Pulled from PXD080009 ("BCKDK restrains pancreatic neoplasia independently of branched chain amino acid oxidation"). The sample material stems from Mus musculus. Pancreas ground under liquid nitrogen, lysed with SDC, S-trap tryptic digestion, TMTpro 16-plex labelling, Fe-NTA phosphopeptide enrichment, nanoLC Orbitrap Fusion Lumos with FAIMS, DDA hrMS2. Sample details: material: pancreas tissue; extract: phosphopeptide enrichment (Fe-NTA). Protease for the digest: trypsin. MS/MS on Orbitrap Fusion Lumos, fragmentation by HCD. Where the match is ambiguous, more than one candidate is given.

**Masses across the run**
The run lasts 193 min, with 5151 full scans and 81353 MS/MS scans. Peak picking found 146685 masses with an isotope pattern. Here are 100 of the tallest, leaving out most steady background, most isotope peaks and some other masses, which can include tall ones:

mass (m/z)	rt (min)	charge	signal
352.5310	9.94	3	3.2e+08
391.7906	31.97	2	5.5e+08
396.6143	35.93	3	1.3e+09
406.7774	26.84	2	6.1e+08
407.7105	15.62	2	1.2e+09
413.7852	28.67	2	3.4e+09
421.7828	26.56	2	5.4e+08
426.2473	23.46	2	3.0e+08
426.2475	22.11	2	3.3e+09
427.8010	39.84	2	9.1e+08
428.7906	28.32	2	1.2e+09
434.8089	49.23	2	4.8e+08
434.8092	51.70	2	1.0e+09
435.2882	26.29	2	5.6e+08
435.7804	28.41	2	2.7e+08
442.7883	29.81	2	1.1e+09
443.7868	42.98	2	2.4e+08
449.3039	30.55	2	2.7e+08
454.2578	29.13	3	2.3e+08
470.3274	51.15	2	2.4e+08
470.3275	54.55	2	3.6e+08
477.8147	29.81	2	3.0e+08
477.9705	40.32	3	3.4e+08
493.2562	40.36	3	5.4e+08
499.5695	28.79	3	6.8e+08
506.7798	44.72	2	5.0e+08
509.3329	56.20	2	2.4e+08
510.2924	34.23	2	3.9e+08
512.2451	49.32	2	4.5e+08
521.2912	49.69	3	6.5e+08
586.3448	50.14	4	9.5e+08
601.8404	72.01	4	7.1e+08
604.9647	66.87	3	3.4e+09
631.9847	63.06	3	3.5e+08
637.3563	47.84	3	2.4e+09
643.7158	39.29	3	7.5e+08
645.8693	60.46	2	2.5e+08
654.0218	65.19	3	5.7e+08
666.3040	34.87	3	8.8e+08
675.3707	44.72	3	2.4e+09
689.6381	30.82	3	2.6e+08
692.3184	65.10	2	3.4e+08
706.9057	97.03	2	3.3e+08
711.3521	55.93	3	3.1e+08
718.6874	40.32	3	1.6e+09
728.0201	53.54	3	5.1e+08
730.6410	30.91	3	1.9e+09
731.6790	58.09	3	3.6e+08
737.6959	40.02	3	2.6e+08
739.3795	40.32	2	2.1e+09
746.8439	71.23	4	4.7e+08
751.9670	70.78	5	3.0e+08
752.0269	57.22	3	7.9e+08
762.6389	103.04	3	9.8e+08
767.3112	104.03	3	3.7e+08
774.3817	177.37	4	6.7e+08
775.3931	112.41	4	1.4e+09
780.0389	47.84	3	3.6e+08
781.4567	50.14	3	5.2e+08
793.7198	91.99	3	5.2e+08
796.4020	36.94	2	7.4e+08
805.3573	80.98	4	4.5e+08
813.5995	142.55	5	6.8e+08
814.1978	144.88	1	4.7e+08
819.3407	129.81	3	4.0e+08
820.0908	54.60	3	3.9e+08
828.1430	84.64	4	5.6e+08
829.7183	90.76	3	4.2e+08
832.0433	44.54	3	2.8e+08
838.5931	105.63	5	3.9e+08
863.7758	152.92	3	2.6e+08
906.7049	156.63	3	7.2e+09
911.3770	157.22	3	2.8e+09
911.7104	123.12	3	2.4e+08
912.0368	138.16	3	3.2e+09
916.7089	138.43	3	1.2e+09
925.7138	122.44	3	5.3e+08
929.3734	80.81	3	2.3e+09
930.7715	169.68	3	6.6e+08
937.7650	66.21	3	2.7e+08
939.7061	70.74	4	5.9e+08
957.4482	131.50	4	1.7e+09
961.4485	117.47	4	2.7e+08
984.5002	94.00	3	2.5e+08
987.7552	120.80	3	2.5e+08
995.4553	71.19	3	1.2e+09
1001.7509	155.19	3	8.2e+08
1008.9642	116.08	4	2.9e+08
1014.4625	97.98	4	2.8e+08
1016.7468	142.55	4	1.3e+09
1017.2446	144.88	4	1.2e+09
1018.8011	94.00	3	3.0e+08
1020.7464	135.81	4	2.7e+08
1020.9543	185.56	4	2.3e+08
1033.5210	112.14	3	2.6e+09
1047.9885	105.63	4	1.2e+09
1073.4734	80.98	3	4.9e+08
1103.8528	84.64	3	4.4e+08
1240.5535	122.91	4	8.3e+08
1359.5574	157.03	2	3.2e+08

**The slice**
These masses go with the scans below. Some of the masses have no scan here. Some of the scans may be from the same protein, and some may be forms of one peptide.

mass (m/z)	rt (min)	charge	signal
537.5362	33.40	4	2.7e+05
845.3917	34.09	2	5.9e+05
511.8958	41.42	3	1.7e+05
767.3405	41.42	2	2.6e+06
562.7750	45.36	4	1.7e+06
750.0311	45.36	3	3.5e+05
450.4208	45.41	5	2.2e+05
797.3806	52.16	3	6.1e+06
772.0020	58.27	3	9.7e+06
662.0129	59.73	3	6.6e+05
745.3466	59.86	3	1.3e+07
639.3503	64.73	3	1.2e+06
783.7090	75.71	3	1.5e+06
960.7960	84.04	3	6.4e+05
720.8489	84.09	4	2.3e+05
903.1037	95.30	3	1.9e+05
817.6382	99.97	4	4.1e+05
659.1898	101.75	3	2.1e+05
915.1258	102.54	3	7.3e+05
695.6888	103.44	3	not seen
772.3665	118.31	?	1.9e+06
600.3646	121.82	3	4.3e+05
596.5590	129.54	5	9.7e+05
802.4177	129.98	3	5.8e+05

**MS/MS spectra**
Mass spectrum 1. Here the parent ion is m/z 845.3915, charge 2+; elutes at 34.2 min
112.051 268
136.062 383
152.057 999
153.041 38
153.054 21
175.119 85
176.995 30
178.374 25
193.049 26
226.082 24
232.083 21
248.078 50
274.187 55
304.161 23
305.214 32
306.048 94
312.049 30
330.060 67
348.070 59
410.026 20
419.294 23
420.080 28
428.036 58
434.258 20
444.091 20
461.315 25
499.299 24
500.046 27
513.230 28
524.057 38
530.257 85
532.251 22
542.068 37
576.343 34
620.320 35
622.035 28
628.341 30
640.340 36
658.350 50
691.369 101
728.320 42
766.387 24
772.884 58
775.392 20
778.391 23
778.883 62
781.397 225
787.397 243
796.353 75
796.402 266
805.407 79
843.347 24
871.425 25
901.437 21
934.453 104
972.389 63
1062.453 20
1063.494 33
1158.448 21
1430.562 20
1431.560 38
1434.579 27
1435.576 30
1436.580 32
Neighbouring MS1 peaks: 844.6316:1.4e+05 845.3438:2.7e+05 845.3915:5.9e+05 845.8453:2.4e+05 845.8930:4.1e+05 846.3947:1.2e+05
Peptide candidates:
#1 (+304.21)-RDDQDEVSS(+79.97)VR, probability 0.60
#2 (+304.21)-RDDQDEVS(+79.97)SVR, probability 0.40
Too few site-determining ions to place the modification firmly.
From: La ribonucleoprotein 1B (Larp1b, F6U5V1)
Identified fragments (best match):
mz,ion
796.402,precursor-H3PO4²⁺
934.453,b5
691.369,b3
175.119,y1
274.187,y2
658.350,y6-H3PO4
576.343,b2
1063.494,b6
305.214,whole tag
461.315,b1
532.251,b6²⁺
901.437,y8-H3PO4

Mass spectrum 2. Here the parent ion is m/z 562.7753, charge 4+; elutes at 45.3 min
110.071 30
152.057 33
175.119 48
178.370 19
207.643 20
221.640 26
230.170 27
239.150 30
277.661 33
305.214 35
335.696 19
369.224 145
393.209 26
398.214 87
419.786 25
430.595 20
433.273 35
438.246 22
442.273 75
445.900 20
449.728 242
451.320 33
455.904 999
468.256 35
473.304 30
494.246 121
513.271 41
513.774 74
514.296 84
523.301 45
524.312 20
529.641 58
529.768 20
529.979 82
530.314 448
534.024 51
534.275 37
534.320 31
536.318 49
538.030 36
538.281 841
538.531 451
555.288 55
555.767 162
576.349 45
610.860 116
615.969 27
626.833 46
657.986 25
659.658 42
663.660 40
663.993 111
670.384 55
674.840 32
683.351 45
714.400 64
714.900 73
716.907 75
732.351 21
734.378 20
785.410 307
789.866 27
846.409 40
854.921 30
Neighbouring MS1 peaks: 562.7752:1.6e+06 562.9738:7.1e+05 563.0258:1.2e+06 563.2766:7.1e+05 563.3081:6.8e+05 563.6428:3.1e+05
Peptide candidates:
#1 (+304.21)-HLDDVRPDSQERPGS(+79.97)R, probability 0.95
From: La ribonucleoprotein 1B (Larp1b, F6U5V1)
Identified fragments:
mz,ion
538.281,precursor-H3PO4⁴⁺
538.531,precursor-H3PO4⁴⁺+i
785.410,b4
449.728,y8-H3PO4²⁺
555.767,y10-H3PO4²⁺
398.214,y4-H3PO4
442.273,b1
670.384,b3
175.119,y1
626.833,b8²⁺
305.214,whole tag
468.256,internal DVRP
277.661,y5-H3PO4²⁺
854.921,y15-H3PO4²⁺
110.071,immonium H
393.209,b4²⁺
221.640,b1²⁺
734.378,b10²⁺
335.696,b3²⁺

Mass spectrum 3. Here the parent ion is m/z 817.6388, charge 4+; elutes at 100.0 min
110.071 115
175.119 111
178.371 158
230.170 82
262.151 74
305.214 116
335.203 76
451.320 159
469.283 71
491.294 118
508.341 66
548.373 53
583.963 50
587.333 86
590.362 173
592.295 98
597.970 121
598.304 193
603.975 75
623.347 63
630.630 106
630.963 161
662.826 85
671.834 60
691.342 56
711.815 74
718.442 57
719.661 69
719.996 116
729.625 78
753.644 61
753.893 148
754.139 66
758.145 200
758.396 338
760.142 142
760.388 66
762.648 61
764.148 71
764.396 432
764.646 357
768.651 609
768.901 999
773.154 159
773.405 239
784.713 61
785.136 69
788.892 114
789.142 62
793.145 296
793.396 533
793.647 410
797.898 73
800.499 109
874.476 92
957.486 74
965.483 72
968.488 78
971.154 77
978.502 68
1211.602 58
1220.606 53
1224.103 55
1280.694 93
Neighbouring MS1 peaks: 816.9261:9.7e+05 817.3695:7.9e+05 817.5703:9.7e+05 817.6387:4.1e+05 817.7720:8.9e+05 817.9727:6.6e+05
Peptide candidates:
#1 (+304.21)-WVPLHLDDVRPDSQERPGS(+79.97)RNS(+79.97)SR, probability 0.30
#2 (+304.21)-WVPLHLDDVRPDS(+79.97)QERPGSRNS(+79.97)SR, probability 0.25
#3 (+304.21)-WVPLHLDDVRPDS(+79.97)QERPGS(+79.97)RNSSR, probability 0.20
Too few site-determining ions to place the modification firmly.
From: La ribonucleoprotein 1B (Larp1b, F6U5V1), if the peptide is right
Identified fragments (best match):
mz,ion
793.396,precursor-H3PO4⁴⁺+i
793.647,precursor-H3PO4⁴⁺+2i
793.145,precursor-H3PO4⁴⁺
590.362,b2
491.294,b1
305.214,whole tag
110.071,immonium H
175.119,y1
800.499,b4
1280.694,b8
874.476,b12²⁺
711.815,y12-H3PO4²⁺
262.151,y2
469.283,b5²⁺

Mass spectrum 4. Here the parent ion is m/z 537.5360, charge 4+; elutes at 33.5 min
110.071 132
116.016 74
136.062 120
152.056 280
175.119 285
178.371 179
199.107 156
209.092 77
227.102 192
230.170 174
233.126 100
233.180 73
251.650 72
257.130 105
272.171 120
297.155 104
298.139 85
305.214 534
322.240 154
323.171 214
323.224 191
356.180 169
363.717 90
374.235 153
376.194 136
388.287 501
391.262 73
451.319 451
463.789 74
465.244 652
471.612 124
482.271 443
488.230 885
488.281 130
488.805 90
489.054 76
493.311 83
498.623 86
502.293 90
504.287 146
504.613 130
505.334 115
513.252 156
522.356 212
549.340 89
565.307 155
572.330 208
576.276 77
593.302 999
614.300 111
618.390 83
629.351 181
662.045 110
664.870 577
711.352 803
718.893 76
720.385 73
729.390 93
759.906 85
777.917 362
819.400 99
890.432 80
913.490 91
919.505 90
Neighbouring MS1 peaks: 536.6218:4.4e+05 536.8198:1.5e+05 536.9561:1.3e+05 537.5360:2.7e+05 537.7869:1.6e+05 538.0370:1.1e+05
Peptide candidates:
#1 (+304.21)-C(+57.02)QPEANK(+304.21)PTHSNR, probability 0.99
From: La ribonucleoprotein 1B (Larp1b, F6U5V1)
Identified fragments:
mz,ion
593.302,b2
711.352,y6
465.244,b1
664.870,y9²⁺
305.214,whole tag
777.917,y11²⁺
175.119,y1
572.330,y7²⁺
227.102,internal PE
629.351,y8²⁺
356.180,y6²⁺
513.252,y4
199.107,internal PT
565.307,a2
376.194,y3
110.071,immonium H
614.300,y5
257.130,y4²⁺
819.400,b4
729.390,y10²⁺
298.139,internal PEA
618.390,internal ANK(+304.21)
890.432,b5
209.092,internal PE-H2O
576.276,b2-NH3
718.893,b7²⁺
720.385,y10-H2O²⁺

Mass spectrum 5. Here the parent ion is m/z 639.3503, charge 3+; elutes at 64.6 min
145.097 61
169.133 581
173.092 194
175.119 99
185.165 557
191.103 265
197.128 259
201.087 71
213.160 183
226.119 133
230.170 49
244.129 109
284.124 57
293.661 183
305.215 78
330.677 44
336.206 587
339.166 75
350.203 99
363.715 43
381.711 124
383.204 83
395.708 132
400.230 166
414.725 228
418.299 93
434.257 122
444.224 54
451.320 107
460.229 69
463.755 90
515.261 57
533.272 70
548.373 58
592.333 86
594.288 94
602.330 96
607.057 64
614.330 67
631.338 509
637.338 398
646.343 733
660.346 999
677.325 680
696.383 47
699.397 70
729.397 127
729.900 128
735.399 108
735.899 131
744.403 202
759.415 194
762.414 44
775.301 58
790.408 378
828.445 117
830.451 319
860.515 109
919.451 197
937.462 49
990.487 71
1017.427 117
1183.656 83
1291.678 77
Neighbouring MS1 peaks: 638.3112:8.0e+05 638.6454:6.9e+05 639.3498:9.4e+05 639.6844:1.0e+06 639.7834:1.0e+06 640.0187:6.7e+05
Peptide candidates: no peptide assigned

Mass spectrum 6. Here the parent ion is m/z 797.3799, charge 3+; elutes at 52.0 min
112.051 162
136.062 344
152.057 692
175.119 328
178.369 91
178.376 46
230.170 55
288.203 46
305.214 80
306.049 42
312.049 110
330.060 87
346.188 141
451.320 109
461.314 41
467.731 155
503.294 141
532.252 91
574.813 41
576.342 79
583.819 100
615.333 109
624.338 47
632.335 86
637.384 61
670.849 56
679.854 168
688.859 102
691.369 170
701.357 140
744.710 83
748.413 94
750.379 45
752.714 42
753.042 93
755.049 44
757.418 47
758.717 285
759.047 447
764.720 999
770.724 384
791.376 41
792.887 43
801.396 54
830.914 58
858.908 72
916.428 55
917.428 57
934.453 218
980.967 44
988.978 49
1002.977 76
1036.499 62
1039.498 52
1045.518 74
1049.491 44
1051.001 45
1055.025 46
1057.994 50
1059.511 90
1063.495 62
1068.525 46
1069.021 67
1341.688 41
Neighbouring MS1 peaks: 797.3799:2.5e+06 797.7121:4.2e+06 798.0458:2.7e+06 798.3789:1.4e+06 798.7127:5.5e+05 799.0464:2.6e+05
Peptide candidates:
#1 (+304.21)-RDDQDEVSSVRS(+79.97)EGGTIR, probability 0.80
#2 (+304.21)-RDDQDEVSS(+79.97)VRSEGGTIR, probability 0.10
#3 (+304.21)-RDDQDEVS(+79.97)SVRSEGGTIR, probability 0.05
Too few site-determining ions to place the modification firmly.
From: La ribonucleoprotein 1B (Larp1b, F6U5V1)
Identified fragments (best match):
mz,ion
764.720,precursor-H3PO4³⁺
175.119,y1
934.453,b5
691.369,b3
679.854,y13-H3PO4²⁺
467.731,b5²⁺
346.188,b3²⁺
503.294,y5
701.357,y7-H3PO4
615.333,y12-H3PO4²⁺
532.252,b6²⁺
1059.511,b17-H3PO4²⁺
632.335,y6
305.214,whole tag
576.342,b2
1002.977,b16-H3PO4²⁺
858.908,y16-H3PO4²⁺
1036.499,y9-H2O
1063.495,b6
830.914,b12-H3PO4²⁺
917.428,b5-NH3
801.396,y15-H3PO4²⁺
288.203,y2
791.376,precursor-H2O³⁺
461.314,b1

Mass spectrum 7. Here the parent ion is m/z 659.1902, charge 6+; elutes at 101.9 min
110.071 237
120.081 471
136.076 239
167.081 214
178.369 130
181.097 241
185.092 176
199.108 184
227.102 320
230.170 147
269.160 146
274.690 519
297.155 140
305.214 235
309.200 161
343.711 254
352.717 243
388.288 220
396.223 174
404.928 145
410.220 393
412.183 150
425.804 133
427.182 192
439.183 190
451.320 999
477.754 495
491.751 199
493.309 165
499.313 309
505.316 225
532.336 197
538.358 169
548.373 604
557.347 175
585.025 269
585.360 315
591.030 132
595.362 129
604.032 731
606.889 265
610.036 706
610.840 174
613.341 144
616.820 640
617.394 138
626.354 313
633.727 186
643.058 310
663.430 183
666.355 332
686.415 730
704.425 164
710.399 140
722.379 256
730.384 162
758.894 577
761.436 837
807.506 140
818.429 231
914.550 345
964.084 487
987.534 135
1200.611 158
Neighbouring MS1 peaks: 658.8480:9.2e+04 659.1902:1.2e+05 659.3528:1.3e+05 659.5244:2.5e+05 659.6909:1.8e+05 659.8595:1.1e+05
Peptide candidates:
#1 (+304.21)-K(+304.21)LPQHLSTVGTGVPSPAQDSPEAELSS(+79.97)PK(+304.21), probability 0.98
From: La ribonucleoprotein 1B (Larp1b, F6U5V1)
Identified fragments:
mz,ion
451.320,y1
610.036,b12³⁺
548.373,y2
274.690,y2²⁺
964.084,b13²⁺
914.550,b12²⁺
643.058,b13³⁺
606.889,b5²⁺
352.717,y4-H3PO4²⁺
110.071,immonium H
305.214,whole tag
505.316,b8³⁺
427.182,internal PEAE
663.430,b6²⁺
557.347,b10³⁺
538.358,b4²⁺
704.425,b15³⁺
309.200,y3-H3PO4²⁺
412.183,internal PAQD
404.928,b5³⁺
297.155,internal PAQ
617.394,y3-H3PO4
425.804,b2²⁺
591.030,b11³⁺

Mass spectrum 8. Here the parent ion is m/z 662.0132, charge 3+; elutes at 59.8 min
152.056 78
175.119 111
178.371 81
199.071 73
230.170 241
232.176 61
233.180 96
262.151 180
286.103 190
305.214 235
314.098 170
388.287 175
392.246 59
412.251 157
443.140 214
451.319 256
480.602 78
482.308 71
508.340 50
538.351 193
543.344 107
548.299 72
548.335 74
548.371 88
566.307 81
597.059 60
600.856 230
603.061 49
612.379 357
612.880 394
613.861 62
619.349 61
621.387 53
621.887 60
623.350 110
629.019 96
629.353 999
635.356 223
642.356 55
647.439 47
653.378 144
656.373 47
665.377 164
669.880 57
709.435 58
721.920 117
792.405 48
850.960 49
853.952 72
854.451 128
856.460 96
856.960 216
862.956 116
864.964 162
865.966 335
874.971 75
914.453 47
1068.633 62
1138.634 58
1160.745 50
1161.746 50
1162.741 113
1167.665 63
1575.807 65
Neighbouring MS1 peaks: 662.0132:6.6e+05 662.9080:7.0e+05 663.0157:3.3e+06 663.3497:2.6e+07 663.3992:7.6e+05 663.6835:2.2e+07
Peptide candidates:
#1 (+304.21)-SSSVT(+79.97)SIDK(+304.21)ESR, probability 0.70
#2 (+304.21)-SSSVTS(+79.97)IDK(+304.21)ESR, probability 0.10
#3 (+304.21)-SS(+79.97)SVTSIDK(+304.21)ESR, probability 0.10
#4 (+304.21)-SSS(+79.97)VTSIDK(+304.21)ESR, probability 0.05
Too few site-determining ions to place the modification firmly.
From: Syntaxin-binding protein 5 (Stxbp5, Q8K400)
Identified fragments (best match):
mz,ion
629.353,precursor-H3PO4³⁺
305.214,whole tag
262.151,y2
665.377,b4
412.251,y4²⁺
175.119,y1
566.307,b3
548.299,b3-H2O
392.246,b1
1138.634,y7

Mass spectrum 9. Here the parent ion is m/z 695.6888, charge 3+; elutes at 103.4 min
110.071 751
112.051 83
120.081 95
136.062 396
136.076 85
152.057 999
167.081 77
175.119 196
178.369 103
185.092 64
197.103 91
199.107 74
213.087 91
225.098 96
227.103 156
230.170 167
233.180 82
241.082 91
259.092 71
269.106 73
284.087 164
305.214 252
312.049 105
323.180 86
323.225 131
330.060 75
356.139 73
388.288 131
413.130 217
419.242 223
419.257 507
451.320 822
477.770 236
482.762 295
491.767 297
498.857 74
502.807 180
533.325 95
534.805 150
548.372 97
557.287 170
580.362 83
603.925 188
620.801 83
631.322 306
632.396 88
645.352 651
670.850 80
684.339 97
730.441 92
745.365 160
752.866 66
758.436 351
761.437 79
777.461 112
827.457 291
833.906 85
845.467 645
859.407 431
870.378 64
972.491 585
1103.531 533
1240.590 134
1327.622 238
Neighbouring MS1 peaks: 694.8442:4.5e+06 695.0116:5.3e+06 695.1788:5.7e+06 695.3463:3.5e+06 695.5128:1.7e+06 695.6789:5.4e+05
Peptide candidates:
#1 (+304.21)-NPEISHMLNNPDIMR, probability 0.99
From: Ubiquilin-1 (Ubqln1, Q8R317)
Identified fragments:
mz,ion
110.071,immonium H
645.352,b3
845.467,b5
972.491,y8
1103.531,y9
419.257,b1
859.407,y7
758.436,b4
631.322,y5
491.767,b6²⁺
482.762,b6-H2O²⁺
827.457,b5-H2O
305.214,whole tag
1327.622,y11
419.242,y3
175.119,y1
557.287,b7²⁺
745.365,y6
227.103,internal PE
1240.590,y10
225.098,internal SH
730.441,a4
213.087,internal PD
197.103,internal SH-CO
833.906,b12²⁺
620.801,y10²⁺
670.850,b9²⁺
199.107,internal PE-CO
269.106,internal HM
356.139,internal SHM
185.092,internal PD-CO

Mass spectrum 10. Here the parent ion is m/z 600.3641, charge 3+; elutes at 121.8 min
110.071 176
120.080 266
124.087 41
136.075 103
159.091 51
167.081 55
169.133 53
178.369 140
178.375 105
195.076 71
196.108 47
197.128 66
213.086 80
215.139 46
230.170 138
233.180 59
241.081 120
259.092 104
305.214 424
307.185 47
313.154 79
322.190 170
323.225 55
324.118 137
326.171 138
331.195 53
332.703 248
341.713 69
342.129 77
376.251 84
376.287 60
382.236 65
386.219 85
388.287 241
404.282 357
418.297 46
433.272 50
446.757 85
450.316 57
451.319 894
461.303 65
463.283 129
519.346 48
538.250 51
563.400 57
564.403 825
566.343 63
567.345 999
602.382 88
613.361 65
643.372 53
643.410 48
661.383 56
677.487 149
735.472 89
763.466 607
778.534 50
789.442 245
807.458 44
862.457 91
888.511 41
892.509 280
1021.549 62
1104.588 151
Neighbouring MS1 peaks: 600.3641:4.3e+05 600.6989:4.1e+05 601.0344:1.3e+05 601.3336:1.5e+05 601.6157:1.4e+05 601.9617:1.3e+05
Peptide candidates:
#1 (+304.21)-VYPVEETLLK(+304.21), probability 0.99
From: La ribonucleoprotein 1B (Larp1b, F6U5V1)
Identified fragments:
mz,ion
567.345,b2
451.319,y1
564.403,y2
763.466,b4
305.214,whole tag
404.282,b1
892.509,b5
1104.588,b7-H2O
677.487,y3
326.171,internal PVE
241.081,internal EE-H2O
259.092,internal EE
136.075,immonium Y
735.472,a4
197.128,internal PV
1021.549,b6
376.287,a1
169.133,internal PV-CO
778.534,y4
215.139,internal TL

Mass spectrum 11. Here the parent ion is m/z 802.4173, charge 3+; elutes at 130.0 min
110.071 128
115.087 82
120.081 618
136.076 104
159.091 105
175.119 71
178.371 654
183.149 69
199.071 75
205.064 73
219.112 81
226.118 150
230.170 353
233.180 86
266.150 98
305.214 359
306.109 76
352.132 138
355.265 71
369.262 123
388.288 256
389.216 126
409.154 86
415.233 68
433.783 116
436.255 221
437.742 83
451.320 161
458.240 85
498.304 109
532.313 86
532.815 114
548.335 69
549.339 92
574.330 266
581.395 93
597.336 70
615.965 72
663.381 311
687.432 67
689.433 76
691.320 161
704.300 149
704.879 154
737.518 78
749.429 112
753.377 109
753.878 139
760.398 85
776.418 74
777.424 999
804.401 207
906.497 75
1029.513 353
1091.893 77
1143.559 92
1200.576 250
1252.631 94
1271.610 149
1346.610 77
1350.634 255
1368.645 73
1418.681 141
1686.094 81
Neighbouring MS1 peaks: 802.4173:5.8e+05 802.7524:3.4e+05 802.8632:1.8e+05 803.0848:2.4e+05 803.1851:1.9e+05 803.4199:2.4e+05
Peptide candidates:
#1 (+304.21)-MLNNPLFAGNPQLQEQMR, probability 0.99
From: Ubiquilin-1 (Ubqln1, Q8R317)
Identified fragments:
mz,ion
777.424,b4
120.081,immonium F
305.214,whole tag
1029.513,y8
663.381,b3
1200.576,y10
436.255,b1
804.401,y6
691.320,y5
1271.610,y11
1418.681,y12
389.216,internal LFAG
749.429,a4
549.339,b2
1143.559,y9
760.398,b4-NH3
175.119,y1

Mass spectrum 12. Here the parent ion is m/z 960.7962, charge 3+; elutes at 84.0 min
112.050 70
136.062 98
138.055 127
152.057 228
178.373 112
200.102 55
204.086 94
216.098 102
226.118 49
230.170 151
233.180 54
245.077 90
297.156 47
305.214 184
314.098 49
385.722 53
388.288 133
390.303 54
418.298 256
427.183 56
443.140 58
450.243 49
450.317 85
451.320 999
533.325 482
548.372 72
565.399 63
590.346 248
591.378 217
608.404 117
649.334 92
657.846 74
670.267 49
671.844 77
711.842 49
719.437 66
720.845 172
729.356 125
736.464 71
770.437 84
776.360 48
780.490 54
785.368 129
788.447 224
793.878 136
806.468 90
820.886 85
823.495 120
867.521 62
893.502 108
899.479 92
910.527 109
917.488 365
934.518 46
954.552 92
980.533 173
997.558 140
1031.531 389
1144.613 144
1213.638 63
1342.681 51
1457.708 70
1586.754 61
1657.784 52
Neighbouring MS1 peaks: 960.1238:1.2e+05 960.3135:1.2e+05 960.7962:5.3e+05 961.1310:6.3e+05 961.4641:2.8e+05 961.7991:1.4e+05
Peptide candidates:
#1 (+304.21)-LDGPTENIS(+79.97)EDEAQSSSQ(+0.98)RK(+304.21), probability 0.90
From: La ribonucleoprotein 1B (Larp1b, F6U5V1)
Identified fragments:
mz,ion
451.320,y1
533.325,b2
1031.531,b7
917.488,b6
418.298,b1
590.346,b3
788.447,b5
305.214,whole tag
980.533,y6-NH3
1144.613,b8
997.558,y6
823.495,y4
910.527,y5
893.502,y5-NH3
216.098,internal QS
899.479,b6-H2O
245.077,internal ED
806.468,y4-NH3
770.437,b5-H2O
736.464,y3
1457.708,b11-H3PO4
719.437,y3-NH3
1213.638,b9-H3PO4
1586.754,b12-H3PO4
200.102,internal AQ
390.303,a1
1657.784,b13-H3PO4
1342.681,b10-H3PO4

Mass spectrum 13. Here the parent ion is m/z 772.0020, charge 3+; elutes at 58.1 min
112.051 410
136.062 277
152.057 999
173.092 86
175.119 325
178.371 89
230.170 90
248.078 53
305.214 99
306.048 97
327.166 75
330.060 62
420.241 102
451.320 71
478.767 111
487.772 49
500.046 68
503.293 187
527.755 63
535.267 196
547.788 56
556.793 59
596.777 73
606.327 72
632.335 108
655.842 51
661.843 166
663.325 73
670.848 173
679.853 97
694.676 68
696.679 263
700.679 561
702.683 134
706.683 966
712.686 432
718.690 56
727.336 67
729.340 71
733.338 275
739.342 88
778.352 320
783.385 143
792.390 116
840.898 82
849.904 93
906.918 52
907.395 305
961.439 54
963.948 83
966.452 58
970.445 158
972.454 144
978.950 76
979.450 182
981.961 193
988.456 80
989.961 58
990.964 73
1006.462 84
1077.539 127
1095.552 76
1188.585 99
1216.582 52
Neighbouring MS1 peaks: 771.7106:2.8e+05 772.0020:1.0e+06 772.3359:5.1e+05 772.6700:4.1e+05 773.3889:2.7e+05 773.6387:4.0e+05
Peptide candidates:
#1 (+304.21)-DDQDEVSS(+79.97)VRS(+79.97)EGGTIR, probability 0.70
#2 (+304.21)-DDQDEVS(+79.97)SVRS(+79.97)EGGTIR, probability 0.25
#3 (+304.21)-DDQDEVS(+79.97)S(+79.97)VRSEGGTIR, probability 0.05
Too few site-determining ions to place the modification firmly.
From: La ribonucleoprotein 1B (Larp1b, F6U5V1)
Identified fragments (best match):
mz,ion
175.119,y1
778.352,b4
907.395,b5
535.267,b2
503.293,y5
478.767,y9-H3PO4²⁺
632.335,y6
420.241,b1
305.214,whole tag
739.342,precursor-H3PO4³⁺
1006.462,b6
988.456,b6-H2O
663.325,b3
527.755,y9²⁺

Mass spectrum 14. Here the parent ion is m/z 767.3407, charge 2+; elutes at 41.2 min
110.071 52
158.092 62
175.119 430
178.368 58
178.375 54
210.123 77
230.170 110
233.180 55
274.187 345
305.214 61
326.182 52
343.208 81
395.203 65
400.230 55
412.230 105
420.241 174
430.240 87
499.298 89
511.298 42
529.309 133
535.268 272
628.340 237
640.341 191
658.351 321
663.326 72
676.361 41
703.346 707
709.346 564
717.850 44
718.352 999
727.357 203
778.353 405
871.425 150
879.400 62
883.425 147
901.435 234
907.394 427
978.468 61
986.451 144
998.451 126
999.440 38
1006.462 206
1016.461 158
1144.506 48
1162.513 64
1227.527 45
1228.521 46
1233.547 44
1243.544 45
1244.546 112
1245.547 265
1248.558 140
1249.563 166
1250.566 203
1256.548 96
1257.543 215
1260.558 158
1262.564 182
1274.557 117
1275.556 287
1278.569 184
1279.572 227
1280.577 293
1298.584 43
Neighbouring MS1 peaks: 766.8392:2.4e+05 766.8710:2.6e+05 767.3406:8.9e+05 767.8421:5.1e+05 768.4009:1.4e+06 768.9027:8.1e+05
Peptide candidates:
#1 (+304.21)-DDQDEVSS(+79.97)VR, probability 0.95
From: La ribonucleoprotein 1B (Larp1b, F6U5V1)
Identified fragments:
mz,ion
718.352,precursor-H3PO4²⁺
175.119,y1
907.394,b5
778.353,b4
274.187,y2
658.351,y6-H3PO4
535.268,b2
901.435,y8-H3PO4
1006.462,b6
420.241,b1
1016.461,y9-H3PO4
529.309,y5-H3PO4
430.240,y4-H3PO4
343.208,y3-H3PO4
663.326,b3
1162.513,b8-H3PO4
158.092,y1-NH3
879.400,a5
305.214,whole tag
978.468,a6

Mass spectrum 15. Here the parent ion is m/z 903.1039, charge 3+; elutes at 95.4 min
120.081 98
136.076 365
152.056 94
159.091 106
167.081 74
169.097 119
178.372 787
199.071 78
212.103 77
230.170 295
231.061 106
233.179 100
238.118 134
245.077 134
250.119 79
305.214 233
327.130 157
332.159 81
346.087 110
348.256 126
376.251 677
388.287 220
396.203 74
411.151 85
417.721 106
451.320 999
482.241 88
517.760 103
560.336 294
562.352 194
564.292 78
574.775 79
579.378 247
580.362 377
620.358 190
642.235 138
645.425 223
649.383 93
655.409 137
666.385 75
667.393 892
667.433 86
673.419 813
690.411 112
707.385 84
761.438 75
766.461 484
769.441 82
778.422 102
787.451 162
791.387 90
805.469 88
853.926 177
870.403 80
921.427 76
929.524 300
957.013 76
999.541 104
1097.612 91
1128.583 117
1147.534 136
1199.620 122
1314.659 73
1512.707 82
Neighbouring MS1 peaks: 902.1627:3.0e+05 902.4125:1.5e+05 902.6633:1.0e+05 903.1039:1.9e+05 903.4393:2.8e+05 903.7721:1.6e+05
Peptide candidates:
#1 (+304.21)-APSLPNDEADES(+79.97)PAYVSEK(+304.21), probability 0.99
From: Probable ATP-dependent RNA helicase DDX10 (Ddx10, Q80Y44)
Identified fragments:
mz,ion
451.320,y1
667.393,y3
673.419,b4
376.251,b1
766.461,y4
580.362,y2
136.076,immonium Y
929.524,y5
560.336,b3
305.214,whole tag
645.425,a4
562.352,y2-H2O
327.130,internal PND
642.235,internal PNDEAD
655.409,b4-H2O
245.077,internal DE
348.256,a1
1199.620,b9
169.097,internal PA
1128.583,b8
999.541,b7
649.383,y3-H2O
1097.612,y7
1512.707,b12-H3PO4
332.159,internal PAY
212.103,internal PN
1314.659,b10

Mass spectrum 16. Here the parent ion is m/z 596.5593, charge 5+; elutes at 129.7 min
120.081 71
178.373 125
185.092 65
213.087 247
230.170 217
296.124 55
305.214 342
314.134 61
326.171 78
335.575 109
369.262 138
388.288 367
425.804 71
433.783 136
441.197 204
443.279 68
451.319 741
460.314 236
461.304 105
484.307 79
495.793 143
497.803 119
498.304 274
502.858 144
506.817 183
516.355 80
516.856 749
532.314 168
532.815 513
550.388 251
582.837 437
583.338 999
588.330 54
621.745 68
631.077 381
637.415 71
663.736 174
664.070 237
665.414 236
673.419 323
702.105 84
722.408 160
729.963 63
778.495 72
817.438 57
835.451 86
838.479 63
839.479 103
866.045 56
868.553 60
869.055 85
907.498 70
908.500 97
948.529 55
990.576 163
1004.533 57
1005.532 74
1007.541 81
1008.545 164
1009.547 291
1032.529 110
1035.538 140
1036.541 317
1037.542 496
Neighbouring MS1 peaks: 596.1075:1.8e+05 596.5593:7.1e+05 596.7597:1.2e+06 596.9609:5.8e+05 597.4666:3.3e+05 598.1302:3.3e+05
Peptide candidates:
#1 (+304.21)-K(+304.21)LS(+79.97)LPTDLK(+304.21)PDLDVK(+304.21), probability 0.99
From: Syntaxin-binding protein 5 (Stxbp5, Q8K400)
Identified fragments:
mz,ion
516.856,b4-H3PO4²⁺
451.319,y1
305.214,whole tag
673.419,b7-H3PO4²⁺
550.388,y2
664.070,b9³⁺+i
460.314,b3-H3PO4²⁺
665.414,y3
441.197,internal PDLD
663.736,b9³⁺
990.576,y6
722.408,b7²⁺
495.793,y6²⁺
369.262,b1²⁺
326.171,internal PDL
778.495,y4
425.804,b2²⁺
729.963,b8-H3PO4²⁺
314.134,internal PTD
296.124,internal PTD-H2O

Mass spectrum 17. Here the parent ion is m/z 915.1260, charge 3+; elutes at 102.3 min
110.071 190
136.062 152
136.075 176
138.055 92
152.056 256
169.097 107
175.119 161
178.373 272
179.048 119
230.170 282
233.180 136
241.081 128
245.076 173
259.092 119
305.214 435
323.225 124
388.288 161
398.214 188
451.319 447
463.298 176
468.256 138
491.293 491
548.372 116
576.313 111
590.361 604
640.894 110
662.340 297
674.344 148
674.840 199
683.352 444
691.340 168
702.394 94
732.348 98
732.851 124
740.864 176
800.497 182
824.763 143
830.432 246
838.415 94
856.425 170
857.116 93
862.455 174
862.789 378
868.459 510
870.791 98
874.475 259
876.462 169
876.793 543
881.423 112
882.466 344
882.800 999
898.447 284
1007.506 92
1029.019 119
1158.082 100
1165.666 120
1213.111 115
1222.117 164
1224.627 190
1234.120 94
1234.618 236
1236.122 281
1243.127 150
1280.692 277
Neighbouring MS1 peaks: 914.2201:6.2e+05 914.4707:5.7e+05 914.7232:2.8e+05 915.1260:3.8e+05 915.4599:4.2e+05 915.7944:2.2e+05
Relative to scan 2, this peptide measures about 495.28 Da heavier. Shared peaks include that scan's y1. Moved by the same mass, divided by the ion's charge: scan 2's b3 to 1165.666 (b7 here), b4 to 1280.692 (b8 here), b8²⁺ to 874.475 (b12²⁺ here).
Peptide candidates:
#1 (+304.21)-WVPLHLDDVRPDSQERPGS(+79.97)R, probability 0.55
#2 (+304.21)-WVPLHLDDVRPDS(+79.97)QERPGSR, probability 0.35
Too few site-determining ions to place the modification firmly.
From: La ribonucleoprotein 1B (Larp1b, F6U5V1)
Identified fragments (best match):
mz,ion
882.800,precursor-H3PO4³⁺+i
590.361,b2
491.293,b1
683.352,y6-H3PO4
305.214,whole tag
882.466,precursor-H3PO4³⁺
898.447,y8-H3PO4
1280.692,b8
874.475,b12²⁺
110.071,immonium H
398.214,y4-H3PO4
800.497,b4
740.864,y13-H3PO4²⁺
463.298,a1
691.340,internal PLHLDD
175.119,y1
468.256,internal DVRP
1165.666,b7
576.313,internal PLHLD

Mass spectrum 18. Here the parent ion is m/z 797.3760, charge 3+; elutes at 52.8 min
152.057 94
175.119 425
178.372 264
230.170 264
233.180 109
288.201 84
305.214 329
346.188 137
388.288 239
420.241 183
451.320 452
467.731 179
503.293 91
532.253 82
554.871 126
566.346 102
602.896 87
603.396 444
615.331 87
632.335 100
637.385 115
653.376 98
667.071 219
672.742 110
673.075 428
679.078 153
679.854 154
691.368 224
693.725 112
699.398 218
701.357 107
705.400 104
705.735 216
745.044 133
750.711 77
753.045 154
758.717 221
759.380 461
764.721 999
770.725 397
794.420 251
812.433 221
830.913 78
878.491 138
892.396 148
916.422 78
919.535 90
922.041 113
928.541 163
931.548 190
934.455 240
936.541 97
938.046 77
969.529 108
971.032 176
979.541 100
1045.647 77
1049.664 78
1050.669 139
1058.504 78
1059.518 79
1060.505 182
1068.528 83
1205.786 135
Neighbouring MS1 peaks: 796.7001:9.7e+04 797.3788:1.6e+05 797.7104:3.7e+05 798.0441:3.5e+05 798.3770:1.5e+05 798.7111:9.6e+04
Peptide candidates:
#1 (+304.21)-RDDQDEVSSVRS(+79.97)EGGTIR, probability 0.75
#2 (+304.21)-RDDQDEVSS(+79.97)VRSEGGTIR, probability 0.15
#3 (+304.21)-RDDQDEVS(+79.97)SVRSEGGTIR, probability 0.10
Too few site-determining ions to place the modification firmly.
From: La ribonucleoprotein 1B (Larp1b, F6U5V1)
Identified fragments (best match):
mz,ion
764.721,precursor-H3PO4³⁺
175.119,y1
305.214,whole tag
934.455,b5
691.368,b3
467.731,b5²⁺
679.854,y13-H3PO4²⁺
346.188,b3²⁺
701.357,y7-H3PO4
632.335,y6
503.293,y5
615.331,y12-H3PO4²⁺
288.201,y2
532.253,b6²⁺
1059.518,b17-H3PO4²⁺
830.913,b12-H3PO4²⁺
916.422,y17-H3PO4²⁺

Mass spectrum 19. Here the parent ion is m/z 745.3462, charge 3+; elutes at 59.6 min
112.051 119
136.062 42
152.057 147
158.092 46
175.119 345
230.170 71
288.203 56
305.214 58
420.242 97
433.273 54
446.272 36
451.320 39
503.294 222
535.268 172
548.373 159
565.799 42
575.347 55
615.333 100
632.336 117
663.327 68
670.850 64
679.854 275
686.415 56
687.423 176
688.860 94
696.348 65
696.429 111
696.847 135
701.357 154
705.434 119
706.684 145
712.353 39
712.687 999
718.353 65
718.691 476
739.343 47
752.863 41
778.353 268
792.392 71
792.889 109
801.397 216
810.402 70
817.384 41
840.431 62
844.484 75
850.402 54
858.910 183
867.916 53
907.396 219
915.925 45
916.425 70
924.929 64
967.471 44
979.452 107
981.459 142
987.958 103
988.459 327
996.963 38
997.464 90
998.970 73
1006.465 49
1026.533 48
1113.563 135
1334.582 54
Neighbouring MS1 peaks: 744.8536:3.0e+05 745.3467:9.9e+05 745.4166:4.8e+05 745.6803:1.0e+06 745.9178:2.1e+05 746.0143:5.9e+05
Relative to scan 14, the neutral mass is about 700.35 Da heavier. Recurring here: scan 14's b1, b2, b3, b4, b5, b6 and y1.
Peptide candidates:
#1 (+304.21)-DDQDEVSSVRS(+79.97)EGGTIR, probability 0.95
From: La ribonucleoprotein 1B (Larp1b, F6U5V1)
Identified fragments:
mz,ion
712.687,precursor-H3PO4³⁺
175.119,y1
988.459,b6-H2O
679.854,y13-H3PO4²⁺
778.353,b4
503.294,y5
907.396,b5
801.397,y15-H3PO4²⁺
858.910,y16-H3PO4²⁺
535.268,b2
701.357,y7-H3PO4
632.336,y6
615.333,y12-H3PO4²⁺
420.242,b1
663.327,b3
718.353,b10²⁺
924.929,b15-H3PO4²⁺
305.214,whole tag
288.203,y2
1006.465,b6
739.343,precursor-H2O³⁺
158.092,y1-NH3
565.799,y11-H3PO4²⁺
817.384,b12-H3PO4²⁺
752.863,b11-H3PO4²⁺
446.272,y4

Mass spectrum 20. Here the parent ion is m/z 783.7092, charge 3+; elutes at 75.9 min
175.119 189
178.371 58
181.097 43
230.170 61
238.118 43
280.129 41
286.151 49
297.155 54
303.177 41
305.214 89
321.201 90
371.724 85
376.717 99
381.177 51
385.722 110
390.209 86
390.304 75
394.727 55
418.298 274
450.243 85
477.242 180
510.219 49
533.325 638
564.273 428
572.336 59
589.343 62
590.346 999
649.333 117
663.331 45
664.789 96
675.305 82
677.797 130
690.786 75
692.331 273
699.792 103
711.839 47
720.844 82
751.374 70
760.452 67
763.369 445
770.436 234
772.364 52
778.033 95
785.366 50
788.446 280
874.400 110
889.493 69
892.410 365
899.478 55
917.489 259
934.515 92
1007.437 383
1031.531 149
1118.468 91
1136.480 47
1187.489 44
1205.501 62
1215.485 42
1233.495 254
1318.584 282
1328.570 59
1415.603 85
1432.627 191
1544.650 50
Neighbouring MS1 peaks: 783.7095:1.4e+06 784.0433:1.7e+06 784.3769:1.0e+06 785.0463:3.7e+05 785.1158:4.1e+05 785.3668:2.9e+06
Peptide candidates: unknown

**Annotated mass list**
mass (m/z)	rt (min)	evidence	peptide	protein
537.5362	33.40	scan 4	(+304.21)-C(+57.02)QPEANK(+304.21)PTHSNR	Larp1b
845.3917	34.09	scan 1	(+304.21)-RDDQDEVSS(+79.97)VR (site uncertain)	Larp1b
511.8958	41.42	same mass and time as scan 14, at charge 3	(+304.21)-DDQDEVSS(+79.97)VR	Larp1b
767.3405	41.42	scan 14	(+304.21)-DDQDEVSS(+79.97)VR	Larp1b
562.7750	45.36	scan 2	(+304.21)-HLDDVRPDSQERPGS(+79.97)R	Larp1b
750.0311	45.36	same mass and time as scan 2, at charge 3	(+304.21)-HLDDVRPDSQERPGS(+79.97)R	Larp1b
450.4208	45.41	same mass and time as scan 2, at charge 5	(+304.21)-HLDDVRPDSQERPGS(+79.97)R	Larp1b
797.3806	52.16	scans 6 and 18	(+304.21)-RDDQDEVSSVRS(+79.97)EGGTIR (site uncertain)	Larp1b
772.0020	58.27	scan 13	(+304.21)-DDQDEVSS(+79.97)VRS(+79.97)EGGTIR (site uncertain)	Larp1b
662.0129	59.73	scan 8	(+304.21)-SSSVT(+79.97)SIDK(+304.21)ESR (site uncertain)	Stxbp5
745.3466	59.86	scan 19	(+304.21)-DDQDEVSSVRS(+79.97)EGGTIR	Larp1b
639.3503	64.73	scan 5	unknown	-
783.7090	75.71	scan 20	unknown	-
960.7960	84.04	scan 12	(+304.21)-LDGPTENIS(+79.97)EDEAQSSSQ(+0.98)RK(+304.21)	Larp1b
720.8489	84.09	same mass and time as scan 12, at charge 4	(+304.21)-LDGPTENIS(+79.97)EDEAQSSSQ(+0.98)RK(+304.21)	Larp1b
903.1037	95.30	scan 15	(+304.21)-APSLPNDEADES(+79.97)PAYVSEK(+304.21)	Ddx10
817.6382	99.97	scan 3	(+304.21)-WVPLHLDDVRPDSQERPGS(+79.97)RNS(+79.97)SR (only a guess)	Larp1b, if the peptide is right
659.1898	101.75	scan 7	(+304.21)-K(+304.21)LPQHLSTVGTGVPSPAQDSPEAELSS(+79.97)PK(+304.21)	Larp1b
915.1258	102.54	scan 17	(+304.21)-WVPLHLDDVRPDSQERPGS(+79.97)R (site uncertain)	Larp1b
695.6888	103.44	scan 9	(+304.21)-NPEISHMLNNPDIMR	Ubqln1
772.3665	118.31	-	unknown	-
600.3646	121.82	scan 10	(+304.21)-VYPVEETLLK(+304.21)	Larp1b
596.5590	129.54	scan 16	(+304.21)-K(+304.21)LS(+79.97)LPTDLK(+304.21)PDLDVK(+304.21)	Stxbp5
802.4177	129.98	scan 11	(+304.21)-MLNNPLFAGNPQLQEQMR	Ubqln1

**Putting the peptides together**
- Scans 1, 2, 4, 6, 7, 10, 12, 13, 14, 17, 18 and 19: 10 peptides of La ribonucleoprotein 1B (Larp1b, F6U5V1). These scans cover residues 158-186, 258-277, 284-303, 308-320, 334-351 and 413-422 of its 541 residues. Scan 3 may belong here too.
- Scans 8 and 16: 2 peptides of Syntaxin-binding protein 5 (Stxbp5, Q8K400). These scans cover residues 758-772 and 781-792 of its 1152 residues.
- Scans 9 and 11: 2 peptides of Ubiquilin-1 (Ubqln1, Q8R317). These scans cover residues 213-227 and 412-429 of its 582 residues.